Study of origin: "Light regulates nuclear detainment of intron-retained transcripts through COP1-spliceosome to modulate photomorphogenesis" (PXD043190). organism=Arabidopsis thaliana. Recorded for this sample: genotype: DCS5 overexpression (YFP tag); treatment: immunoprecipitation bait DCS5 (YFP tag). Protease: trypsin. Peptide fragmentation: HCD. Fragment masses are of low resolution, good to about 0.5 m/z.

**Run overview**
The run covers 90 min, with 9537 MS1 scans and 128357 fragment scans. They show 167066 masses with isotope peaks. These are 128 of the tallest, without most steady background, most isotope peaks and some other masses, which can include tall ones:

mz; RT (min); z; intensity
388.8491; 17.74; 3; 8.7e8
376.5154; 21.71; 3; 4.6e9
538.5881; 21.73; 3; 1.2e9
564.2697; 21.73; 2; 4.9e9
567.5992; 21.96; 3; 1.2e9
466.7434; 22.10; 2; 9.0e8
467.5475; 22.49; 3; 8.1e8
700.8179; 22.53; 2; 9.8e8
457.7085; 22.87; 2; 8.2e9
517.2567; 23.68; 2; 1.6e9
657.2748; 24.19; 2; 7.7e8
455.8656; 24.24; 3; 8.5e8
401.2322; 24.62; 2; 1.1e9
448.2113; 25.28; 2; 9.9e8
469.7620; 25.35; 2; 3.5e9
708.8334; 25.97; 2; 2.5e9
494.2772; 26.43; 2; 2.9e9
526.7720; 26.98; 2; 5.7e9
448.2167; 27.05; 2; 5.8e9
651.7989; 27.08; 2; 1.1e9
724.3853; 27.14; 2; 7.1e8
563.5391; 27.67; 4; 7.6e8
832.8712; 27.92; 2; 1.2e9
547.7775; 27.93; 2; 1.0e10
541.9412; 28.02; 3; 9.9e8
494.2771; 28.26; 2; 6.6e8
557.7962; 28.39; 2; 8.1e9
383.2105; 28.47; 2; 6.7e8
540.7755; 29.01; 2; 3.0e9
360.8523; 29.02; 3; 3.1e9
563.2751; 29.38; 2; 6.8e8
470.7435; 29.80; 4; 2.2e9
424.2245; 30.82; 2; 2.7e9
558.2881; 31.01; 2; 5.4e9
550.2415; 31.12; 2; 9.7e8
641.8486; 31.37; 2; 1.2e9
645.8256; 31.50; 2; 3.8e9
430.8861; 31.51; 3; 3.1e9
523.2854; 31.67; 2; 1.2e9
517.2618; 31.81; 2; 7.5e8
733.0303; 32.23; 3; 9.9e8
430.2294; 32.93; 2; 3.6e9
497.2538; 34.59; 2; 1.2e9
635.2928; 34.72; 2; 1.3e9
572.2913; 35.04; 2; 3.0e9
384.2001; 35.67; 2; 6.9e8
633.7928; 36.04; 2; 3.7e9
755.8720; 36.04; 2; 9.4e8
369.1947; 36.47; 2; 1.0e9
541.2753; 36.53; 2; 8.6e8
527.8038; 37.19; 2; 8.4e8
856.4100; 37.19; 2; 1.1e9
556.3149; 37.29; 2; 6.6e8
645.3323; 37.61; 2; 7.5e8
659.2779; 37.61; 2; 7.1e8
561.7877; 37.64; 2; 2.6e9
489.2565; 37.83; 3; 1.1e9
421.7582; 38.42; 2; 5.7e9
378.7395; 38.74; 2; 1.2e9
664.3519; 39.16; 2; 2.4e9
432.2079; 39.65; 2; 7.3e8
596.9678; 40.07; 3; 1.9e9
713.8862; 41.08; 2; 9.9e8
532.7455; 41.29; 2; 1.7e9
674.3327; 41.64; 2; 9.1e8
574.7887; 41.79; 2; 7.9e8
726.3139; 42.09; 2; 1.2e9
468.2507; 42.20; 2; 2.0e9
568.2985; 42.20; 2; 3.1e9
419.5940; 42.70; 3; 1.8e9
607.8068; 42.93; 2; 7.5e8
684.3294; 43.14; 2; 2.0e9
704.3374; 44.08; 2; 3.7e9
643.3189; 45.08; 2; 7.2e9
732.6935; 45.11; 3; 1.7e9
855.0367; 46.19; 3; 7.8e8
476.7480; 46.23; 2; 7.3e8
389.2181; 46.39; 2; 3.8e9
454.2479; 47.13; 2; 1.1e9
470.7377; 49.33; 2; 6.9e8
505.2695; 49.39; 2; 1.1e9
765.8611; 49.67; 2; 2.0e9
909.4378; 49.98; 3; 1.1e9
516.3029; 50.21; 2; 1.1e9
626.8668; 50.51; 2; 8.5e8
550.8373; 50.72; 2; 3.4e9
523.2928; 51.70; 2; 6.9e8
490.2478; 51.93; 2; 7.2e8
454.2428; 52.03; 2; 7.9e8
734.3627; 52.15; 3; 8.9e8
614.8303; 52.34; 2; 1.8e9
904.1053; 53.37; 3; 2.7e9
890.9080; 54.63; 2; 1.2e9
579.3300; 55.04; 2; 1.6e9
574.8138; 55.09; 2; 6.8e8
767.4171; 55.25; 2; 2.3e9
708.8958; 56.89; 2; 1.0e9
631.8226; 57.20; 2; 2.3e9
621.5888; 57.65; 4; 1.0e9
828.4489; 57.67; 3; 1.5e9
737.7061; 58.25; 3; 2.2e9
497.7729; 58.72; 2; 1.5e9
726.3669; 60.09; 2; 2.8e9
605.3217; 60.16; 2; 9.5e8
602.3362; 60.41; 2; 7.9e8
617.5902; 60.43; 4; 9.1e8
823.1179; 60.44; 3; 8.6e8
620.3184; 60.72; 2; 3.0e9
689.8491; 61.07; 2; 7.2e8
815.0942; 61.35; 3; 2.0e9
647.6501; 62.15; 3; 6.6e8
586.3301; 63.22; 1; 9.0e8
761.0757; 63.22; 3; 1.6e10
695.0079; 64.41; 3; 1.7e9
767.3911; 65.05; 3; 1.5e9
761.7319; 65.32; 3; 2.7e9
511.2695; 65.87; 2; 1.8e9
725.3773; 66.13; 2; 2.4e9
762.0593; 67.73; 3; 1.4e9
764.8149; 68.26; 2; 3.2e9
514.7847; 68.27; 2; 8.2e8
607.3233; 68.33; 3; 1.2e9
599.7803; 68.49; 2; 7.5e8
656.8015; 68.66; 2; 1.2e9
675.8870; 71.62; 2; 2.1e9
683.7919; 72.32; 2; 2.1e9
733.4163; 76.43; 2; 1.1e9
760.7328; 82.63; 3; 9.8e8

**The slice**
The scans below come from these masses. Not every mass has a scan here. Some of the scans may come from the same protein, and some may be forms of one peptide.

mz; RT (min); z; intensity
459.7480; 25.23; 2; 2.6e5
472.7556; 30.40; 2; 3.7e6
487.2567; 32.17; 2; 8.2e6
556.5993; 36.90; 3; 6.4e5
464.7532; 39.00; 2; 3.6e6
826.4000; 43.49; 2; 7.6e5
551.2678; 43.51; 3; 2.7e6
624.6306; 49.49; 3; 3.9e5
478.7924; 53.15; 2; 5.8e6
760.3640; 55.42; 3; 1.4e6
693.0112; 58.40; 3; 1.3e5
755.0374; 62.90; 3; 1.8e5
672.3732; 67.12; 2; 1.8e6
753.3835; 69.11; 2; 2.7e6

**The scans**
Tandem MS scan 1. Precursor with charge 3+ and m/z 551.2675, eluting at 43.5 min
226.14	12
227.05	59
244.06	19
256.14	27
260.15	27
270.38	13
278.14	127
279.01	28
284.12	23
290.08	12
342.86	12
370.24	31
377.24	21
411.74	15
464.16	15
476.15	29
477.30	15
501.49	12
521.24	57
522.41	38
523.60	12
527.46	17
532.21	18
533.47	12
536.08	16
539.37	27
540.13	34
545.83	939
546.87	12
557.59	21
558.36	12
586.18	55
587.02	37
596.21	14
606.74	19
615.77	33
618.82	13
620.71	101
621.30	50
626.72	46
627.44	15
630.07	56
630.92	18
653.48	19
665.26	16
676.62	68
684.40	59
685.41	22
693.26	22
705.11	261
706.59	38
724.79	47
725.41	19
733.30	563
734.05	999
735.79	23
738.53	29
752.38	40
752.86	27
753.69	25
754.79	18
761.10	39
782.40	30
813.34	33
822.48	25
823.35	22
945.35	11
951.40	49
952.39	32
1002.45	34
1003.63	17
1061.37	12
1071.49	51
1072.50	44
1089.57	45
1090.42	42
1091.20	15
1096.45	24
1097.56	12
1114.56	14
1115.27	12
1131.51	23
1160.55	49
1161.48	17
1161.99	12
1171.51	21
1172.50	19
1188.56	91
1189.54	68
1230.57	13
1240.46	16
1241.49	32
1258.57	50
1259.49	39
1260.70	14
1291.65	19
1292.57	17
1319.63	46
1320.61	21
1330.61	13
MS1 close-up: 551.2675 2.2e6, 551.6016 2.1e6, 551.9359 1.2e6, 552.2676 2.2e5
Likeliest peptide: WGGVRPGEEYGSVMK [0.99]
Protein: Probable galactinol--sucrose galactosyltransferase 6 (RFS6, Q8RX87)
Identified fragments: 278.14: y2, 377.24: y3, 521.24: y5, 684.40: y6, 813.34: y7, 1096.45: y10, 626.72: y11(2+), 676.62: y12(2+), 705.11: y13(2+), 733.30: y14(2+), 1131.51: b10, 1188.56: b11, 260.15: y2-18, 539.37: b5-17, 685.41: y6 13C, 1097.56: y10 13C, 1189.54: b11 13C

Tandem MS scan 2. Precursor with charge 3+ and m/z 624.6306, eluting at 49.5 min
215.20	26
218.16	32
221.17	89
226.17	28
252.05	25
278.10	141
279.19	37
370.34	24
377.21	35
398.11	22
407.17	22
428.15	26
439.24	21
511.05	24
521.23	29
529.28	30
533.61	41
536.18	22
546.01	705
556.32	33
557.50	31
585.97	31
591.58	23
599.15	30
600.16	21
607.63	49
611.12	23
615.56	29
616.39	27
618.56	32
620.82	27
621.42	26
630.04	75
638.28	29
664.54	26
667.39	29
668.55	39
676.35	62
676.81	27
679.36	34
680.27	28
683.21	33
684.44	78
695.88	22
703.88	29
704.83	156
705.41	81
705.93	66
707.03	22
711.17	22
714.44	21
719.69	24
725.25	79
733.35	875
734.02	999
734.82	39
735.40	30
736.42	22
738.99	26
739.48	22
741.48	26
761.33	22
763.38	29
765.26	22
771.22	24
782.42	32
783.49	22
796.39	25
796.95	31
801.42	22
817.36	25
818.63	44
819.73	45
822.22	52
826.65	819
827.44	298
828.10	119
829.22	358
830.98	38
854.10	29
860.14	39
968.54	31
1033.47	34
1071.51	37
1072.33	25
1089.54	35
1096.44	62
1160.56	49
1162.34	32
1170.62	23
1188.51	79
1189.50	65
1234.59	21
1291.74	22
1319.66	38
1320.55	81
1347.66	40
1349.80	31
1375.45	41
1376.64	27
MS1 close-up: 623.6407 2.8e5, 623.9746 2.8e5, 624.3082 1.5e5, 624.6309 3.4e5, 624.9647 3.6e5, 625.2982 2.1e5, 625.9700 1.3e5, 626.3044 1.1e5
Compared with scan 1, this peptide measures about 220.09 Da heavier. Shared peaks include that scan's y2, y3, y10 and y14(2+).
Likeliest peptide: GYWGGVRPGEEYGSVMK [0.99]
Protein: Probable galactinol--sucrose galactosyltransferase 6 (RFS6, Q8RX87)
Identified fragments: 278.10: y2, 377.21: y3, 1096.44: y10, 733.35: y14(2+), 826.65: y15(2+), 221.17: b2, 407.17: b3, 1188.51: b11, 704.83: y13(2+) or b13(2+), 1189.50: b11 13C

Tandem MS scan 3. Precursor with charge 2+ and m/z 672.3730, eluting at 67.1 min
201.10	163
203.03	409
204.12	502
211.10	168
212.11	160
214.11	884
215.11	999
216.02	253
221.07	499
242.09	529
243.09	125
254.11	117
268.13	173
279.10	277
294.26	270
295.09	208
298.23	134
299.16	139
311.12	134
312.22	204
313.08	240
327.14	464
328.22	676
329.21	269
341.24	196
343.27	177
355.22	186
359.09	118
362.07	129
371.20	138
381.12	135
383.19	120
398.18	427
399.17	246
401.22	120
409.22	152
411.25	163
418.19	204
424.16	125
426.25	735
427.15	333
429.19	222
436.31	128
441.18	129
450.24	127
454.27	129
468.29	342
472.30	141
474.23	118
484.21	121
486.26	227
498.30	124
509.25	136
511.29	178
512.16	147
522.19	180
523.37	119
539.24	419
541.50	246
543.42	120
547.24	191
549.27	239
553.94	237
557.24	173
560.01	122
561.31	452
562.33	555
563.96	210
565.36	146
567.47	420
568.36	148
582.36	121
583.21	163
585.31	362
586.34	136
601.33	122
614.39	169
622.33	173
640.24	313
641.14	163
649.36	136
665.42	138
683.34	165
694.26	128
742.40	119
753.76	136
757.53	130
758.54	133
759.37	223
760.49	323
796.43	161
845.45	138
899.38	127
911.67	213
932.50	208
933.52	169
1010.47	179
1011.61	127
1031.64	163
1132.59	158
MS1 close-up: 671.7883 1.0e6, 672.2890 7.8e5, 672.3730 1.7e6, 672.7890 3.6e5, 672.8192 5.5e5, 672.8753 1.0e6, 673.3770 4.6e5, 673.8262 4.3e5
Likeliest peptide: TILTGVPDNVITT [0.99]
Protein: Probable galactinol--sucrose galactosyltransferase 6 (RFS6, Q8RX87)
Identified fragments: 221.07: y2, 547.24: y5, 759.37: y7, 215.11: b2, 328.22: b3, 429.19: b4, 486.26: b5, 585.31: b6, 1010.47: b10, 411.25: b4-18, 468.29: b5-18, 401.22: a4, 586.34: b6 13C, 1011.61: b10 13C

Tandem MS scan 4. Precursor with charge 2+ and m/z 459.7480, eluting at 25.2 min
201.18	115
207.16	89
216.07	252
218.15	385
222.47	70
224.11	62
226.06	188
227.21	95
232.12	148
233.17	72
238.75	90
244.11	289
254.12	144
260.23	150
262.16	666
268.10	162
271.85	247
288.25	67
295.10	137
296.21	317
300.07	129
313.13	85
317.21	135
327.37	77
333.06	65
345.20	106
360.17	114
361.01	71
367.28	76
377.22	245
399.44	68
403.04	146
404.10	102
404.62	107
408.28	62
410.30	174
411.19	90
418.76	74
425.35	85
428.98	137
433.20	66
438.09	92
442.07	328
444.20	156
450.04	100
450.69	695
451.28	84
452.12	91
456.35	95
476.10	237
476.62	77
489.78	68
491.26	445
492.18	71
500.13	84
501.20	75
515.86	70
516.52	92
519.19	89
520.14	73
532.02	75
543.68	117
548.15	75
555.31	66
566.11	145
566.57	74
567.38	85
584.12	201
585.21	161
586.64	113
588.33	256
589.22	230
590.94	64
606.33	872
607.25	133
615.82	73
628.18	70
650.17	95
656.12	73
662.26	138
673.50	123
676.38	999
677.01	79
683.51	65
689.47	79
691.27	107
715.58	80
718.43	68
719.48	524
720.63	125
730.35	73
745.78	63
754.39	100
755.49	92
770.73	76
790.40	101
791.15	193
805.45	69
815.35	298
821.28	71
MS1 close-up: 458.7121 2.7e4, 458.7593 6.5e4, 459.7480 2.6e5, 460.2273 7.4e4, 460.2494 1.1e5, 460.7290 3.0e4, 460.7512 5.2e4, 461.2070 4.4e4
Likeliest peptide: QALDSSVAK [0.99]
Protein: Probable galactinol--sucrose galactosyltransferase 6 (RFS6, Q8RX87)
Identified fragments: 218.15: y2, 317.21: y3, 491.26: y5, 606.33: y6, 719.48: y7, 790.40: y8, 313.13: b3, 295.10: b3-18, 296.21: b3-17, 410.30: b4-18, 754.39: b8-18, 450.69: precursor-18(2+), 492.18: y5 13C, 607.25: y6 13C, 720.63: y7 13C

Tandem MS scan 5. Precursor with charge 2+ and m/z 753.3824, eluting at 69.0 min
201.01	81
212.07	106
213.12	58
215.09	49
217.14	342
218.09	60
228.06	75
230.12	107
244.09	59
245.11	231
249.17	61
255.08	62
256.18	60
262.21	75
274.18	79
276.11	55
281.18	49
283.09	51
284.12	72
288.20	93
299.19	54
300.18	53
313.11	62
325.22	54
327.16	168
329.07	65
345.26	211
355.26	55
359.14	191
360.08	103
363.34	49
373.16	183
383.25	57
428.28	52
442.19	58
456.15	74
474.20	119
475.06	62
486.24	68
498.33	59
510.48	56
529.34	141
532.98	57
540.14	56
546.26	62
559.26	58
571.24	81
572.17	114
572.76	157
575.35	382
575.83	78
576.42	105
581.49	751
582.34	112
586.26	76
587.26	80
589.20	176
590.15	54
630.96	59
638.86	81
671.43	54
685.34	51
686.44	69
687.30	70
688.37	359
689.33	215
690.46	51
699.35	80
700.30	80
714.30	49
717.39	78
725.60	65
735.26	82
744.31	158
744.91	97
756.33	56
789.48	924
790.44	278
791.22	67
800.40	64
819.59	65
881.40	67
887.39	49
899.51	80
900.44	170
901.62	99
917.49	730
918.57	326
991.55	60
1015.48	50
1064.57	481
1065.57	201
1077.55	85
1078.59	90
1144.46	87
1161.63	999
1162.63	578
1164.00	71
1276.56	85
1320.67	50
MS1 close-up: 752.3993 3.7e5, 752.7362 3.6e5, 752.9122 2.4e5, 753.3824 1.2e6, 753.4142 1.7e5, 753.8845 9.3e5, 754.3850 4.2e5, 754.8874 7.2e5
Likeliest peptide: AGTDPFQTITDAIR [0.99]
Protein: Probable galactinol--sucrose galactosyltransferase 6 (RFS6, Q8RX87)
Identified fragments: 288.20: y2, 359.14: y3, 474.20: y4, 575.35: y5, 688.37: y6, 789.48: y7, 917.49: y8, 1064.57: y9, 1161.63: y10, 581.49: y10(2+), 1276.56: y11, 638.86: y11(2+), 230.12: b3, 345.26: b4, 442.19: b5, 589.20: b6, 717.39: b7, 456.15: y4-18, 671.43: y6-17, 899.51: y8-18, 900.44: y8-17, 212.07: b3-18, 327.16: b4-18, 571.24: b6-18, 699.35: b7-18, 700.30: b7-17, 800.40: b8-18, 1015.48: b10-17, 744.31: precursor-18(2+), 590.15: b6 13C, 790.44: y7 13C, 901.62: y8-17 13C, 918.57: y8 13C, 1065.57: y9 13C, 1162.63: y10 13C

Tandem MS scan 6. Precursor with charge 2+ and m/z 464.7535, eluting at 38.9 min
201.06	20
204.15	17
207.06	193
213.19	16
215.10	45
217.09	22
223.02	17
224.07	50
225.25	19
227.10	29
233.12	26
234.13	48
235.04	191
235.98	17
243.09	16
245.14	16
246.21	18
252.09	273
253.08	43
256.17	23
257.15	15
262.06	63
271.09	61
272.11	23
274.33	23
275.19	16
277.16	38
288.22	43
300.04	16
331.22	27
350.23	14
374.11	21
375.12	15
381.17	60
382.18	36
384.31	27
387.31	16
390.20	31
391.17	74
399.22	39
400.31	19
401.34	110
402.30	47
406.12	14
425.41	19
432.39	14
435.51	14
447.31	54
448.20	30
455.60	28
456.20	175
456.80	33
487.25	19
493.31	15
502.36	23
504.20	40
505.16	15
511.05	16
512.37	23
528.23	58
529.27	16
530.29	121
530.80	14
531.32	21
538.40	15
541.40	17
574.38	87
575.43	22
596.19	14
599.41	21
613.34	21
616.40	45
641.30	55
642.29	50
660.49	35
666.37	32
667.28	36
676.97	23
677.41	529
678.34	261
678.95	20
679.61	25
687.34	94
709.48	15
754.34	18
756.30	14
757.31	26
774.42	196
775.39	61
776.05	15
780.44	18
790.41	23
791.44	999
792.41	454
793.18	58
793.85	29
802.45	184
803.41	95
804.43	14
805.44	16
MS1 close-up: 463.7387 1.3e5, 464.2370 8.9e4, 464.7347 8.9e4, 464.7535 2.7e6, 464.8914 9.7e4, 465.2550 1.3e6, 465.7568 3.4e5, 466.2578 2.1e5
Likeliest peptide: HNFELLR [0.99]
Protein: Probable galactinol--sucrose galactosyltransferase 6 (RFS6, Q8RX87)
Identified fragments: 288.22: y2, 401.34: y3, 530.29: y4, 677.41: y5, 791.44: y6, 252.09: b2, 399.22: b3, 528.23: b4, 641.30: b5, 512.37: y4-18, 774.42: y6-17, 234.13: b2-18, 235.04: b2-17, 381.17: b3-18, 224.07: a2, 613.34: a5, 529.27: b4 13C, 678.34: y5 13C, 775.39: y6-17 13C, 792.41: y6 13C

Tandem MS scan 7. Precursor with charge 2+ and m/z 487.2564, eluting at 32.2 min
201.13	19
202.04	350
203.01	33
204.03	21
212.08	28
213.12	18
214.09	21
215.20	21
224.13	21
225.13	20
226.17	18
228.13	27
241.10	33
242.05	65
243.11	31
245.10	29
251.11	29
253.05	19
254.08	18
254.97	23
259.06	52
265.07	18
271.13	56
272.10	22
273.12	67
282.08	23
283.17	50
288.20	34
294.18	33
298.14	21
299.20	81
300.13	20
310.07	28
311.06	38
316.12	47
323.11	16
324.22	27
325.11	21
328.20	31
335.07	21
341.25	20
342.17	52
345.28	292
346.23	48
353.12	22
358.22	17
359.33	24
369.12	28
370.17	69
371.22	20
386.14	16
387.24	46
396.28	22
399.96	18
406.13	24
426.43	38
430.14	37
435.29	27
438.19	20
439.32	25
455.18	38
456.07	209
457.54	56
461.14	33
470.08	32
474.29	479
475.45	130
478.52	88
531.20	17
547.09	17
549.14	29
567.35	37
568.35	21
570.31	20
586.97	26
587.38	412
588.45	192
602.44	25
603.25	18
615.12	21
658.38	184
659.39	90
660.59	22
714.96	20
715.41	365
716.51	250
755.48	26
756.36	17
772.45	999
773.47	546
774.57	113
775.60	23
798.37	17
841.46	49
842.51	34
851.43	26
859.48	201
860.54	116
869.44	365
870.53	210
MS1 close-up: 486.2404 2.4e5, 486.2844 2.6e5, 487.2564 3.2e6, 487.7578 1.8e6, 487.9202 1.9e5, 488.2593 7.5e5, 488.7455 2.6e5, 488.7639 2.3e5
Likeliest peptide: NSGGAIEGLR [0.99]
Protein: Probable galactinol--sucrose galactosyltransferase 6 (RFS6, Q8RX87)
Identified fragments: 345.28: y3, 474.29: y4, 587.38: y5, 658.38: y6, 715.41: y7, 772.45: y8, 859.48: y9, 202.04: b2, 259.06: b3, 316.12: b4, 387.24: b5, 328.20: y3-17, 570.31: y5-17, 841.46: y9-18, 241.10: b3-18, 242.05: b3-17, 298.14: b4-18, 299.20: b4-17, 369.12: b5-18, 370.17: b5-17, 478.52: precursor-18(2+), 371.22: b5-17 13C, 475.45: y4 13C, 588.45: y5 13C, 659.39: y6 13C, 773.47: y8 13C, 860.54: y9 13C

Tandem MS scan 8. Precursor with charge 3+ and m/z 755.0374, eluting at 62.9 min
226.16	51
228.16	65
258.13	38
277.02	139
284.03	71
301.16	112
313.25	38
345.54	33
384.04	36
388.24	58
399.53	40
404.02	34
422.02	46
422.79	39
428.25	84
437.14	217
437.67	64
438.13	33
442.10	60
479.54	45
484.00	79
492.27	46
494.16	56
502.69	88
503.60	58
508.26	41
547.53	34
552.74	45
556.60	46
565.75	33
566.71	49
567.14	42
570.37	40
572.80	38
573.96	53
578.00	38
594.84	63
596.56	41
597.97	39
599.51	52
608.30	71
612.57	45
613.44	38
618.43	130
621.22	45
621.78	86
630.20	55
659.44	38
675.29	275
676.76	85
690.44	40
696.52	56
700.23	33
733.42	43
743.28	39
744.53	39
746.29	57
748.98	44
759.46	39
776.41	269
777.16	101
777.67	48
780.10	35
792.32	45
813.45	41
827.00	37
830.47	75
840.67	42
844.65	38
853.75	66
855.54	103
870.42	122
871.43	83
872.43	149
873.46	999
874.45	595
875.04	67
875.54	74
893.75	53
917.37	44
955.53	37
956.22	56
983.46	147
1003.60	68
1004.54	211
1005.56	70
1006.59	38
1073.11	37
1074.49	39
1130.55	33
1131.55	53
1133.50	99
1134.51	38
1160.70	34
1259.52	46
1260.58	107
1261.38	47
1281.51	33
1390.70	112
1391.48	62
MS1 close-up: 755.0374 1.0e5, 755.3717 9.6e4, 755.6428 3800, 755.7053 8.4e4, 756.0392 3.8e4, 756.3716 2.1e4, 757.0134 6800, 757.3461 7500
Likeliest peptide: WNSPKEQIFEMPTGGAAIMR [0.98]
Protein: Photosystem I reaction center subunit II-1, chloroplastic (psaD1, Q9S7H1) (or a close relative)
Identified fragments: 618.43: y6, 675.29: y7, 776.41: y8, 873.46: y9, 437.14: y9(2+), 1004.54: y10, 502.69: y10(2+), 1133.50: y11, 301.16: b2, 388.24: b3, 870.42: b7, 983.46: b8, 1130.55: b9, 1259.52: b10, 1390.70: b11, 855.54: y9-18, 621.78: b10-17(2+) or b10-18(2+), 871.43: b7 13C, 874.45: y9 13C, 1005.56: y10 13C, 1134.51: y11 13C

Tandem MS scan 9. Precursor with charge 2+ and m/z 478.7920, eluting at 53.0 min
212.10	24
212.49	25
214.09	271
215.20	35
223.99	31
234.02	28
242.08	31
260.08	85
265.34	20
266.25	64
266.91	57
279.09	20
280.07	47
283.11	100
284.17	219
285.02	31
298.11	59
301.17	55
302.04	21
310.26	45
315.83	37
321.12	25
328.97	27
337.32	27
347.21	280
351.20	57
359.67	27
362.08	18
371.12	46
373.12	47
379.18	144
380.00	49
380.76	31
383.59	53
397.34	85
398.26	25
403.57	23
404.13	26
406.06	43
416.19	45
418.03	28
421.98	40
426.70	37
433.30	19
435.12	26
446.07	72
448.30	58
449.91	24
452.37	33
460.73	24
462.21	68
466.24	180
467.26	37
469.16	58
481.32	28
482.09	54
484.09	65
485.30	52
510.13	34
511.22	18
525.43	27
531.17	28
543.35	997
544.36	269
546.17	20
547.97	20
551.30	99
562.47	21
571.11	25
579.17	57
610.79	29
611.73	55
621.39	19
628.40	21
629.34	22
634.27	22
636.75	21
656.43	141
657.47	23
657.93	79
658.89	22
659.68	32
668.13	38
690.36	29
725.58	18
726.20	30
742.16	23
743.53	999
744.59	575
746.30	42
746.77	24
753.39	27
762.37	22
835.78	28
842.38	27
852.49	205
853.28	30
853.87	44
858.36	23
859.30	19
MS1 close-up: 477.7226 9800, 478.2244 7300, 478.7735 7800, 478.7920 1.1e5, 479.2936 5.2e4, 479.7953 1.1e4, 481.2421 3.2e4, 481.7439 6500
Likeliest peptide: NVSLPVSLK [0.99]
Protein: Probable galactinol--sucrose galactosyltransferase 6 (RFS6, Q8RX87)
Identified fragments: 260.08: y2, 347.21: y3, 543.35: y5, 656.43: y6, 743.53: y7, 214.09: b2, 301.17: b3, 283.11: b3-18, 284.17: b3-17, 544.36: y5 13C, 657.47: y6 13C, 744.59: y7 13C

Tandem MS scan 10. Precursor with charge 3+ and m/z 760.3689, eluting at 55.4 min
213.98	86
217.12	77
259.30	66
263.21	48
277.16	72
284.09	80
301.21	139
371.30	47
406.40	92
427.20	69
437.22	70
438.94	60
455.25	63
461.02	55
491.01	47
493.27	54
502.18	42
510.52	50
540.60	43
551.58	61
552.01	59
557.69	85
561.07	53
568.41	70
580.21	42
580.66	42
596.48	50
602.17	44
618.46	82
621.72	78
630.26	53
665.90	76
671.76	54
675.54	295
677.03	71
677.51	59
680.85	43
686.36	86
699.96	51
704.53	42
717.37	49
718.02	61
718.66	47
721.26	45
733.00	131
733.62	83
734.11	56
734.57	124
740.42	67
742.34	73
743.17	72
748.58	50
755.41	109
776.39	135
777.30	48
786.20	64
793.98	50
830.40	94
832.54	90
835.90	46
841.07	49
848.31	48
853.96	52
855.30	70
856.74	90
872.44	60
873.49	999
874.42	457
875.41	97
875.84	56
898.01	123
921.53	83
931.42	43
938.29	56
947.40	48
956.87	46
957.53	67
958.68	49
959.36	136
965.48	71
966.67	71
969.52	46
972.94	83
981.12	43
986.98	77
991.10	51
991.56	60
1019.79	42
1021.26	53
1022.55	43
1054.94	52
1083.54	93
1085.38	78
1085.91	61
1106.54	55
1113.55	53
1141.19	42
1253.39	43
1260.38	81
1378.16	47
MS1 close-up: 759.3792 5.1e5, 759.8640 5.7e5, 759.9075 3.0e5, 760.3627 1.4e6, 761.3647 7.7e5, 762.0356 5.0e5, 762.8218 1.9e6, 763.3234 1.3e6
Relative to scan 8, the neutral mass is about 15.99 Da heavier. Recurring here: scan 8's b2, y6, y7, y8 and y9.
Likeliest peptide: WNSPKEQIFEM[Oxidation]PTGGAAIMR [0.99]
Protein: Photosystem I reaction center subunit II-1, chloroplastic (psaD1, Q9S7H1) (or a close relative)
Identified fragments: 618.46: y6, 675.54: y7, 776.39: y8, 873.49: y9, 898.01: y16(2+), 301.21: b2, 742.34: b6, 284.09: b2-17, 777.30: y8 13C, 874.42: y9 13C

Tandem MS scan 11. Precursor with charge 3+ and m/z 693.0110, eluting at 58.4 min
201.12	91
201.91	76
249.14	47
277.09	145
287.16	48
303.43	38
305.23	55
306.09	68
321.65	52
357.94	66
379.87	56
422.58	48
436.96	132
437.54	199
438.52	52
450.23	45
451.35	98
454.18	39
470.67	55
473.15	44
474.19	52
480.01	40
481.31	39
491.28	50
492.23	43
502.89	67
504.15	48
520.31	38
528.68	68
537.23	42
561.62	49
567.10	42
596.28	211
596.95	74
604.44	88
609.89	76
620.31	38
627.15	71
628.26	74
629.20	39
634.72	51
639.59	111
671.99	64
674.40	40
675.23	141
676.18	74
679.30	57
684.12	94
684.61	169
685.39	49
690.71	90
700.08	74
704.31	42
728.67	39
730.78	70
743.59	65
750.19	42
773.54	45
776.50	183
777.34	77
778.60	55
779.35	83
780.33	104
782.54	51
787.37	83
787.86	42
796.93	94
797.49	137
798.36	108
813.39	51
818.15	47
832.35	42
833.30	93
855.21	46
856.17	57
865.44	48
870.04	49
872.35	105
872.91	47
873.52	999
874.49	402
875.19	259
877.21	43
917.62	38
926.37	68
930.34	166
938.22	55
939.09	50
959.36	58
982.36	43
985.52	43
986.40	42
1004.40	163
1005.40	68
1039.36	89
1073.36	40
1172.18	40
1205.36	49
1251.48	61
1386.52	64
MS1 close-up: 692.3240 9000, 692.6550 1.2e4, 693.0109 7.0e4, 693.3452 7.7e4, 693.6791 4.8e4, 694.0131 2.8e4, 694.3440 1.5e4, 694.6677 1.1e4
Compared with scan 8, this peptide measures about 186.08 Da lighter. The peaks in common include that scan's y7, y8, y9, y9(2+), y10 and y10(2+). Shifted by that mass: scan 8's b7 to 684.12 (b6 here), b8 to 797.49 (b7 here), b10 to 1073.36 (b9 here).
Likeliest peptide: NSPKEQIFEMPTGGAAIMR [0.99]
Protein: Photosystem I reaction center subunit II-1, chloroplastic (psaD1, Q9S7H1) (or a close relative)
Identified fragments: 306.09: y2, 675.23: y7, 776.50: y8, 873.52: y9, 437.54: y9(2+), 1004.40: y10, 502.89: y10(2+), 684.12: b6, 797.49: b7, 1073.36: b9, 537.23: b9(2+), 779.35: b7-18, 780.33: b7-17, 676.18: y7 13C, 777.34: y8 13C, 874.49: y9 13C, 1005.40: y10 13C

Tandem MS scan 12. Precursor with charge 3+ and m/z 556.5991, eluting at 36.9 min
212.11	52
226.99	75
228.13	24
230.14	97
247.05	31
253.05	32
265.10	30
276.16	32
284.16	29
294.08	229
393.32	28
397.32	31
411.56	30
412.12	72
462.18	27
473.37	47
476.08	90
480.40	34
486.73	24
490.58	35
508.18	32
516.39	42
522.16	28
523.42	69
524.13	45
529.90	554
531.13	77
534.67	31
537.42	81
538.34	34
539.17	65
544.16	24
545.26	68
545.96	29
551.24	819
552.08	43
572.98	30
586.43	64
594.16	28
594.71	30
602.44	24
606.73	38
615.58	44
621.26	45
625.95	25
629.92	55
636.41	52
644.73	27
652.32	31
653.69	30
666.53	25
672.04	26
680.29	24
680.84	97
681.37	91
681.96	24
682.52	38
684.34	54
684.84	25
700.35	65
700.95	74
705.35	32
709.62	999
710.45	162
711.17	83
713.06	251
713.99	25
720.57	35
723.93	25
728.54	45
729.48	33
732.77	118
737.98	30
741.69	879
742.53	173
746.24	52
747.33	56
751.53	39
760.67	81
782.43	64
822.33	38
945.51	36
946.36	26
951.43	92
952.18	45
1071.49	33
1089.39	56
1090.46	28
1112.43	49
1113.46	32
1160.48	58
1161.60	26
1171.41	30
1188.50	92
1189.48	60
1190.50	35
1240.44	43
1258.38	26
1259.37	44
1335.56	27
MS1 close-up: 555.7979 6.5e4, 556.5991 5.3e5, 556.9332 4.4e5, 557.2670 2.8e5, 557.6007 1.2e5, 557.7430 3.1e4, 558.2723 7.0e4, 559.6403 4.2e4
Against scan 1, the neutral mass is about 15.99 Da heavier. Shared peaks include scan 1's b11. Moved by the same mass: that scan's y2 to 294.08, y3 to 393.32, y5 to 537.42, y6 to 700.35, y10 to 1112.43.
Likeliest peptide: WGGVRPGEEYGSVM[Oxidation]K [0.99]
Protein: Probable galactinol--sucrose galactosyltransferase 6 (RFS6, Q8RX87)
Identified fragments: 294.08: y2, 393.32: y3, 537.42: y5, 700.35: y6, 1112.43: y10, 713.06: y13(2+), 741.69: y14(2+), 1188.50: b11, 951.43: b9-17, 732.77: y14-18(2+) or y14-17(2+), 1113.46: y10 13C, 1189.48: b11 13C

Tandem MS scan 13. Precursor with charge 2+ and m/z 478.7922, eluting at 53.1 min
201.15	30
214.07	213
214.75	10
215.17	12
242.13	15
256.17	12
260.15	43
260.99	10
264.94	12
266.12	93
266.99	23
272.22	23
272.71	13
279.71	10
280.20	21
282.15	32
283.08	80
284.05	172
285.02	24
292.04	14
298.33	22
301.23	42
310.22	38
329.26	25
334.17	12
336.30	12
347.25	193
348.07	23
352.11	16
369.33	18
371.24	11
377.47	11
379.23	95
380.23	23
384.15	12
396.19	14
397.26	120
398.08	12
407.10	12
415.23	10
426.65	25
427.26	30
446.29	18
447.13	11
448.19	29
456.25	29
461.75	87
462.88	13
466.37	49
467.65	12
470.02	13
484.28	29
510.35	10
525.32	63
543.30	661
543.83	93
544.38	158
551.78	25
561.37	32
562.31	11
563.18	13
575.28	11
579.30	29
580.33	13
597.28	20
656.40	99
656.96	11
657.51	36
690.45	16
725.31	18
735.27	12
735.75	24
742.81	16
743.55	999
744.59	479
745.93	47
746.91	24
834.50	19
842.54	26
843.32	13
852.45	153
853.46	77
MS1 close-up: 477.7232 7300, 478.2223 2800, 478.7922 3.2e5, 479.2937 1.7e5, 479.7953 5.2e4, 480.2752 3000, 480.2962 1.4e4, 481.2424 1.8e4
Same precursor as scan 9 and at about the same time. Recurring here: scan 9's b2, b3, y2, y3, y5, y6 and y7.
Likeliest peptide: NVSLPVSLK [0.99]
Protein: Probable galactinol--sucrose galactosyltransferase 6 (RFS6, Q8RX87)
Identified fragments: 260.15: y2, 347.25: y3, 543.30: y5, 272.22: y5(2+), 656.40: y6, 743.55: y7, 842.54: y8, 214.07: b2, 301.23: b3, 329.26: y3-18, 525.32: y5-18, 283.08: b3-18, 284.05: b3-17, 397.26: b4-17, 398.08: b4-17 13C, 744.59: y7 13C

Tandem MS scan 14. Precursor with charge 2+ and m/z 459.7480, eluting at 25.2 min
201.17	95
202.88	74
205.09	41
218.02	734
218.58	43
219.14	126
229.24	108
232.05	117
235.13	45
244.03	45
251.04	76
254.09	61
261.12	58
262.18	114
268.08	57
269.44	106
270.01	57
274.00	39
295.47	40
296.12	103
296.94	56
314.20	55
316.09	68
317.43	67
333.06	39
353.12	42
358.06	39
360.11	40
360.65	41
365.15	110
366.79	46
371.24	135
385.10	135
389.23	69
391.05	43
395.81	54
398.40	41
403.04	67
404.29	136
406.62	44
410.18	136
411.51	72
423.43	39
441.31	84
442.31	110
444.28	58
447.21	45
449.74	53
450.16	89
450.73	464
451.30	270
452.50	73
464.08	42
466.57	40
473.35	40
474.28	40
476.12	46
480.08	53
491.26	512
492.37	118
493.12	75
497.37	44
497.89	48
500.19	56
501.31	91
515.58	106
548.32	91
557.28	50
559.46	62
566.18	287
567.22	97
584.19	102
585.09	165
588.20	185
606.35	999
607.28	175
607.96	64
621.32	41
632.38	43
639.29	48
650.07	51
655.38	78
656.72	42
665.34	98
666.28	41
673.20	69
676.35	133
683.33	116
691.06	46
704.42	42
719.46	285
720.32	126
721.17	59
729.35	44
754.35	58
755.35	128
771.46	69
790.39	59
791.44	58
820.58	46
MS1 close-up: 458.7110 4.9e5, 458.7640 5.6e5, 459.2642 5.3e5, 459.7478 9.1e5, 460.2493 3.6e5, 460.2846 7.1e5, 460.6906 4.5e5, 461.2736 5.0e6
Same precursor as scan 4 and at about the same time. Shared peaks include scan 4's y2, y5, y6, y7 and y8.
Likeliest peptide: QALDSSVAK [0.99]
Protein: Probable galactinol--sucrose galactosyltransferase 6 (RFS6, Q8RX87)
Identified fragments: 218.02: y2, 404.29: y4, 491.26: y5, 606.35: y6, 719.46: y7, 790.39: y8, 201.17: y2-17, 473.35: y5-18, 296.12: b3-17, 410.18: b4-18, 683.33: b7-18, 754.35: b8-18, 755.35: b8-17, 450.73: precursor-18(2+), 492.37: y5 13C, 607.28: y6 13C, 720.32: y7 13C

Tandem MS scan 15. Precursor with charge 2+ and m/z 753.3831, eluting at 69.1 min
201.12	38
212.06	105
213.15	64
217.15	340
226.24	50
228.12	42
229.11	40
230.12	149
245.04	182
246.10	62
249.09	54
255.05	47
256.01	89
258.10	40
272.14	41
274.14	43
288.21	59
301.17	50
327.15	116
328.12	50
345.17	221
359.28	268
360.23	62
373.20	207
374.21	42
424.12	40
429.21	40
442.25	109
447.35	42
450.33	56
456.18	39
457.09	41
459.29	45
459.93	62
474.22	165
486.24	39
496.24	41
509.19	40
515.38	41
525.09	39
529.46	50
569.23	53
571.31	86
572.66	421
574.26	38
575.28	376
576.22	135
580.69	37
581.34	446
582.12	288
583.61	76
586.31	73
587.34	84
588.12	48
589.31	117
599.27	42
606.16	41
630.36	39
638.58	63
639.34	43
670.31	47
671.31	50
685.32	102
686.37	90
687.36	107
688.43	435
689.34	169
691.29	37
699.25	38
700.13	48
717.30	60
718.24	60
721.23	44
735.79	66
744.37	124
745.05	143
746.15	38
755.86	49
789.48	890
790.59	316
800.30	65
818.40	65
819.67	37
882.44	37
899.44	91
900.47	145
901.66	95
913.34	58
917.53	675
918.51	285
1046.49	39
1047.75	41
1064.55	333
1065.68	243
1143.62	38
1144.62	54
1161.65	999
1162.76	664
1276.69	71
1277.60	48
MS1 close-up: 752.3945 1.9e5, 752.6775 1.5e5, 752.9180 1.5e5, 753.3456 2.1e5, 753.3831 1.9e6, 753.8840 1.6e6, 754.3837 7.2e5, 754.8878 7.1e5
Same precursor as scan 5 and at about the same time. Recurring here: that scan's y5, y6, y7, y8, y9, y10, y10(2+) and y11.
Likeliest peptide: AGTDPFQTITDAIR [0.99]
Protein: Probable galactinol--sucrose galactosyltransferase 6 (RFS6, Q8RX87)
Identified fragments: 288.21: y2, 359.28: y3, 474.22: y4, 575.28: y5, 688.43: y6, 789.48: y7, 917.53: y8, 459.29: y8(2+), 1064.55: y9, 1161.65: y10, 581.34: y10(2+), 1276.69: y11, 230.12: b3, 345.17: b4, 442.25: b5, 589.31: b6, 717.30: b7, 818.40: b8, 899.44: y8-18, 900.47: y8-17, 1143.62: y10-18, 1144.62: y10-17, 212.06: b3-18, 327.15: b4-18, 424.12: b5-18, 571.31: b6-18, 699.25: b7-18, 800.30: b8-18, 744.37: precursor-18(2+), 360.23: y3 13C, 576.22: y5 13C, 689.34: y6 13C, 790.59: y7 13C, 901.66: y8-17 13C, 918.51: y8 13C, 1065.68: y9 13C, 1162.76: y10 13C, 1277.60: y11 13C

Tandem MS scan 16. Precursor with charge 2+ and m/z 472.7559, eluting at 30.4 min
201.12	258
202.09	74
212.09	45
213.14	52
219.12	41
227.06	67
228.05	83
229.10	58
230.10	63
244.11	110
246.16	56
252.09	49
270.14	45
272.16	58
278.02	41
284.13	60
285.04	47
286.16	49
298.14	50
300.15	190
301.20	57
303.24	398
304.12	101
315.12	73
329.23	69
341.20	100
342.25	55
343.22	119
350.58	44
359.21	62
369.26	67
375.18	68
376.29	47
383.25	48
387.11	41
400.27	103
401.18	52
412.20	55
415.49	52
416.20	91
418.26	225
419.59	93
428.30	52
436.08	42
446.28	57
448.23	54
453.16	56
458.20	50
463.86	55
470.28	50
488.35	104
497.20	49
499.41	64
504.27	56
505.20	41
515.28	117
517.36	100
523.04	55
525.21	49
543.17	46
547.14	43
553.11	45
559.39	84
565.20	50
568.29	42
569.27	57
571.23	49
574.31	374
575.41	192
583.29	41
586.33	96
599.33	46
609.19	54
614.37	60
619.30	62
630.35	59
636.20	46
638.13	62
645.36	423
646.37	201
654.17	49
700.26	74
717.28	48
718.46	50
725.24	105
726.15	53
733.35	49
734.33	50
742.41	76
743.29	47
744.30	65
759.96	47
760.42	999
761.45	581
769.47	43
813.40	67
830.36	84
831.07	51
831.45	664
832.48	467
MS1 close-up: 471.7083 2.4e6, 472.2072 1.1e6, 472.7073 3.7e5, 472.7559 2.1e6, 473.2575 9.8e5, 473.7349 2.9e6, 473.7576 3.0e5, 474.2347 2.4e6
Likeliest peptide: LADAGVDGVK [0.99]
Protein: Probable galactinol--sucrose galactosyltransferase 6 (RFS6, Q8RX87)
Identified fragments: 246.16: y2, 303.24: y3, 418.26: y4, 517.36: y5, 574.31: y6, 645.36: y7, 760.42: y8, 831.45: y9, 416.20: y9(2+), 300.15: b3, 428.30: b5, 286.16: y3-17, 742.41: y8-18, 813.40: y9-18, 272.16: a3, 343.22: a4, 400.27: y4-18 or a5, 646.37: y7 13C, 761.45: y8 13C

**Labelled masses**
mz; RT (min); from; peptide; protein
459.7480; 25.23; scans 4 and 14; QALDSSVAK; RFS6
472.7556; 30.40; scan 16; LADAGVDGVK; RFS6
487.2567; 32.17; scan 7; NSGGAIEGLR; RFS6
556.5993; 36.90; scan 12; WGGVRPGEEYGSVM[Oxidation]K; RFS6
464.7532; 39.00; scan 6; HNFELLR; RFS6
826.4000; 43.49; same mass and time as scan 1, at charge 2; WGGVRPGEEYGSVMK; RFS6
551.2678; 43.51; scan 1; WGGVRPGEEYGSVMK; RFS6
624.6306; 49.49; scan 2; GYWGGVRPGEEYGSVMK; RFS6
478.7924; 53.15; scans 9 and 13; NVSLPVSLK; RFS6
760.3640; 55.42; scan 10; WNSPKEQIFEM[Oxidation]PTGGAAIMR; psaD1 (or a close relative)
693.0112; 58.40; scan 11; NSPKEQIFEMPTGGAAIMR; psaD1 (or a close relative)
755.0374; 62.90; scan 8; WNSPKEQIFEMPTGGAAIMR; psaD1 (or a close relative)
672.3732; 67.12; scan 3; TILTGVPDNVITT; RFS6
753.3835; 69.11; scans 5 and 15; AGTDPFQTITDAIR; RFS6

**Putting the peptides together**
- Scans 1, 2, 3, 4, 5, 6, 7, 9, 12, 13, 14, 15 and 16: 9 peptides of Probable galactinol--sucrose galactosyltransferase 6 (RFS6, Q8RX87). These scans cover residues 20-32, 169-182, 312-328, 372-381, 407-415, 511-517, 633-641 and 672-681 of its 749 residues.
- Scans 8, 10 and 11: 2 peptides of Photosystem I reaction center subunit II-1, chloroplastic (psaD1, Q9S7H1). These scans cover residues 102-121 of its 208 residues. Each could also come from a close relative.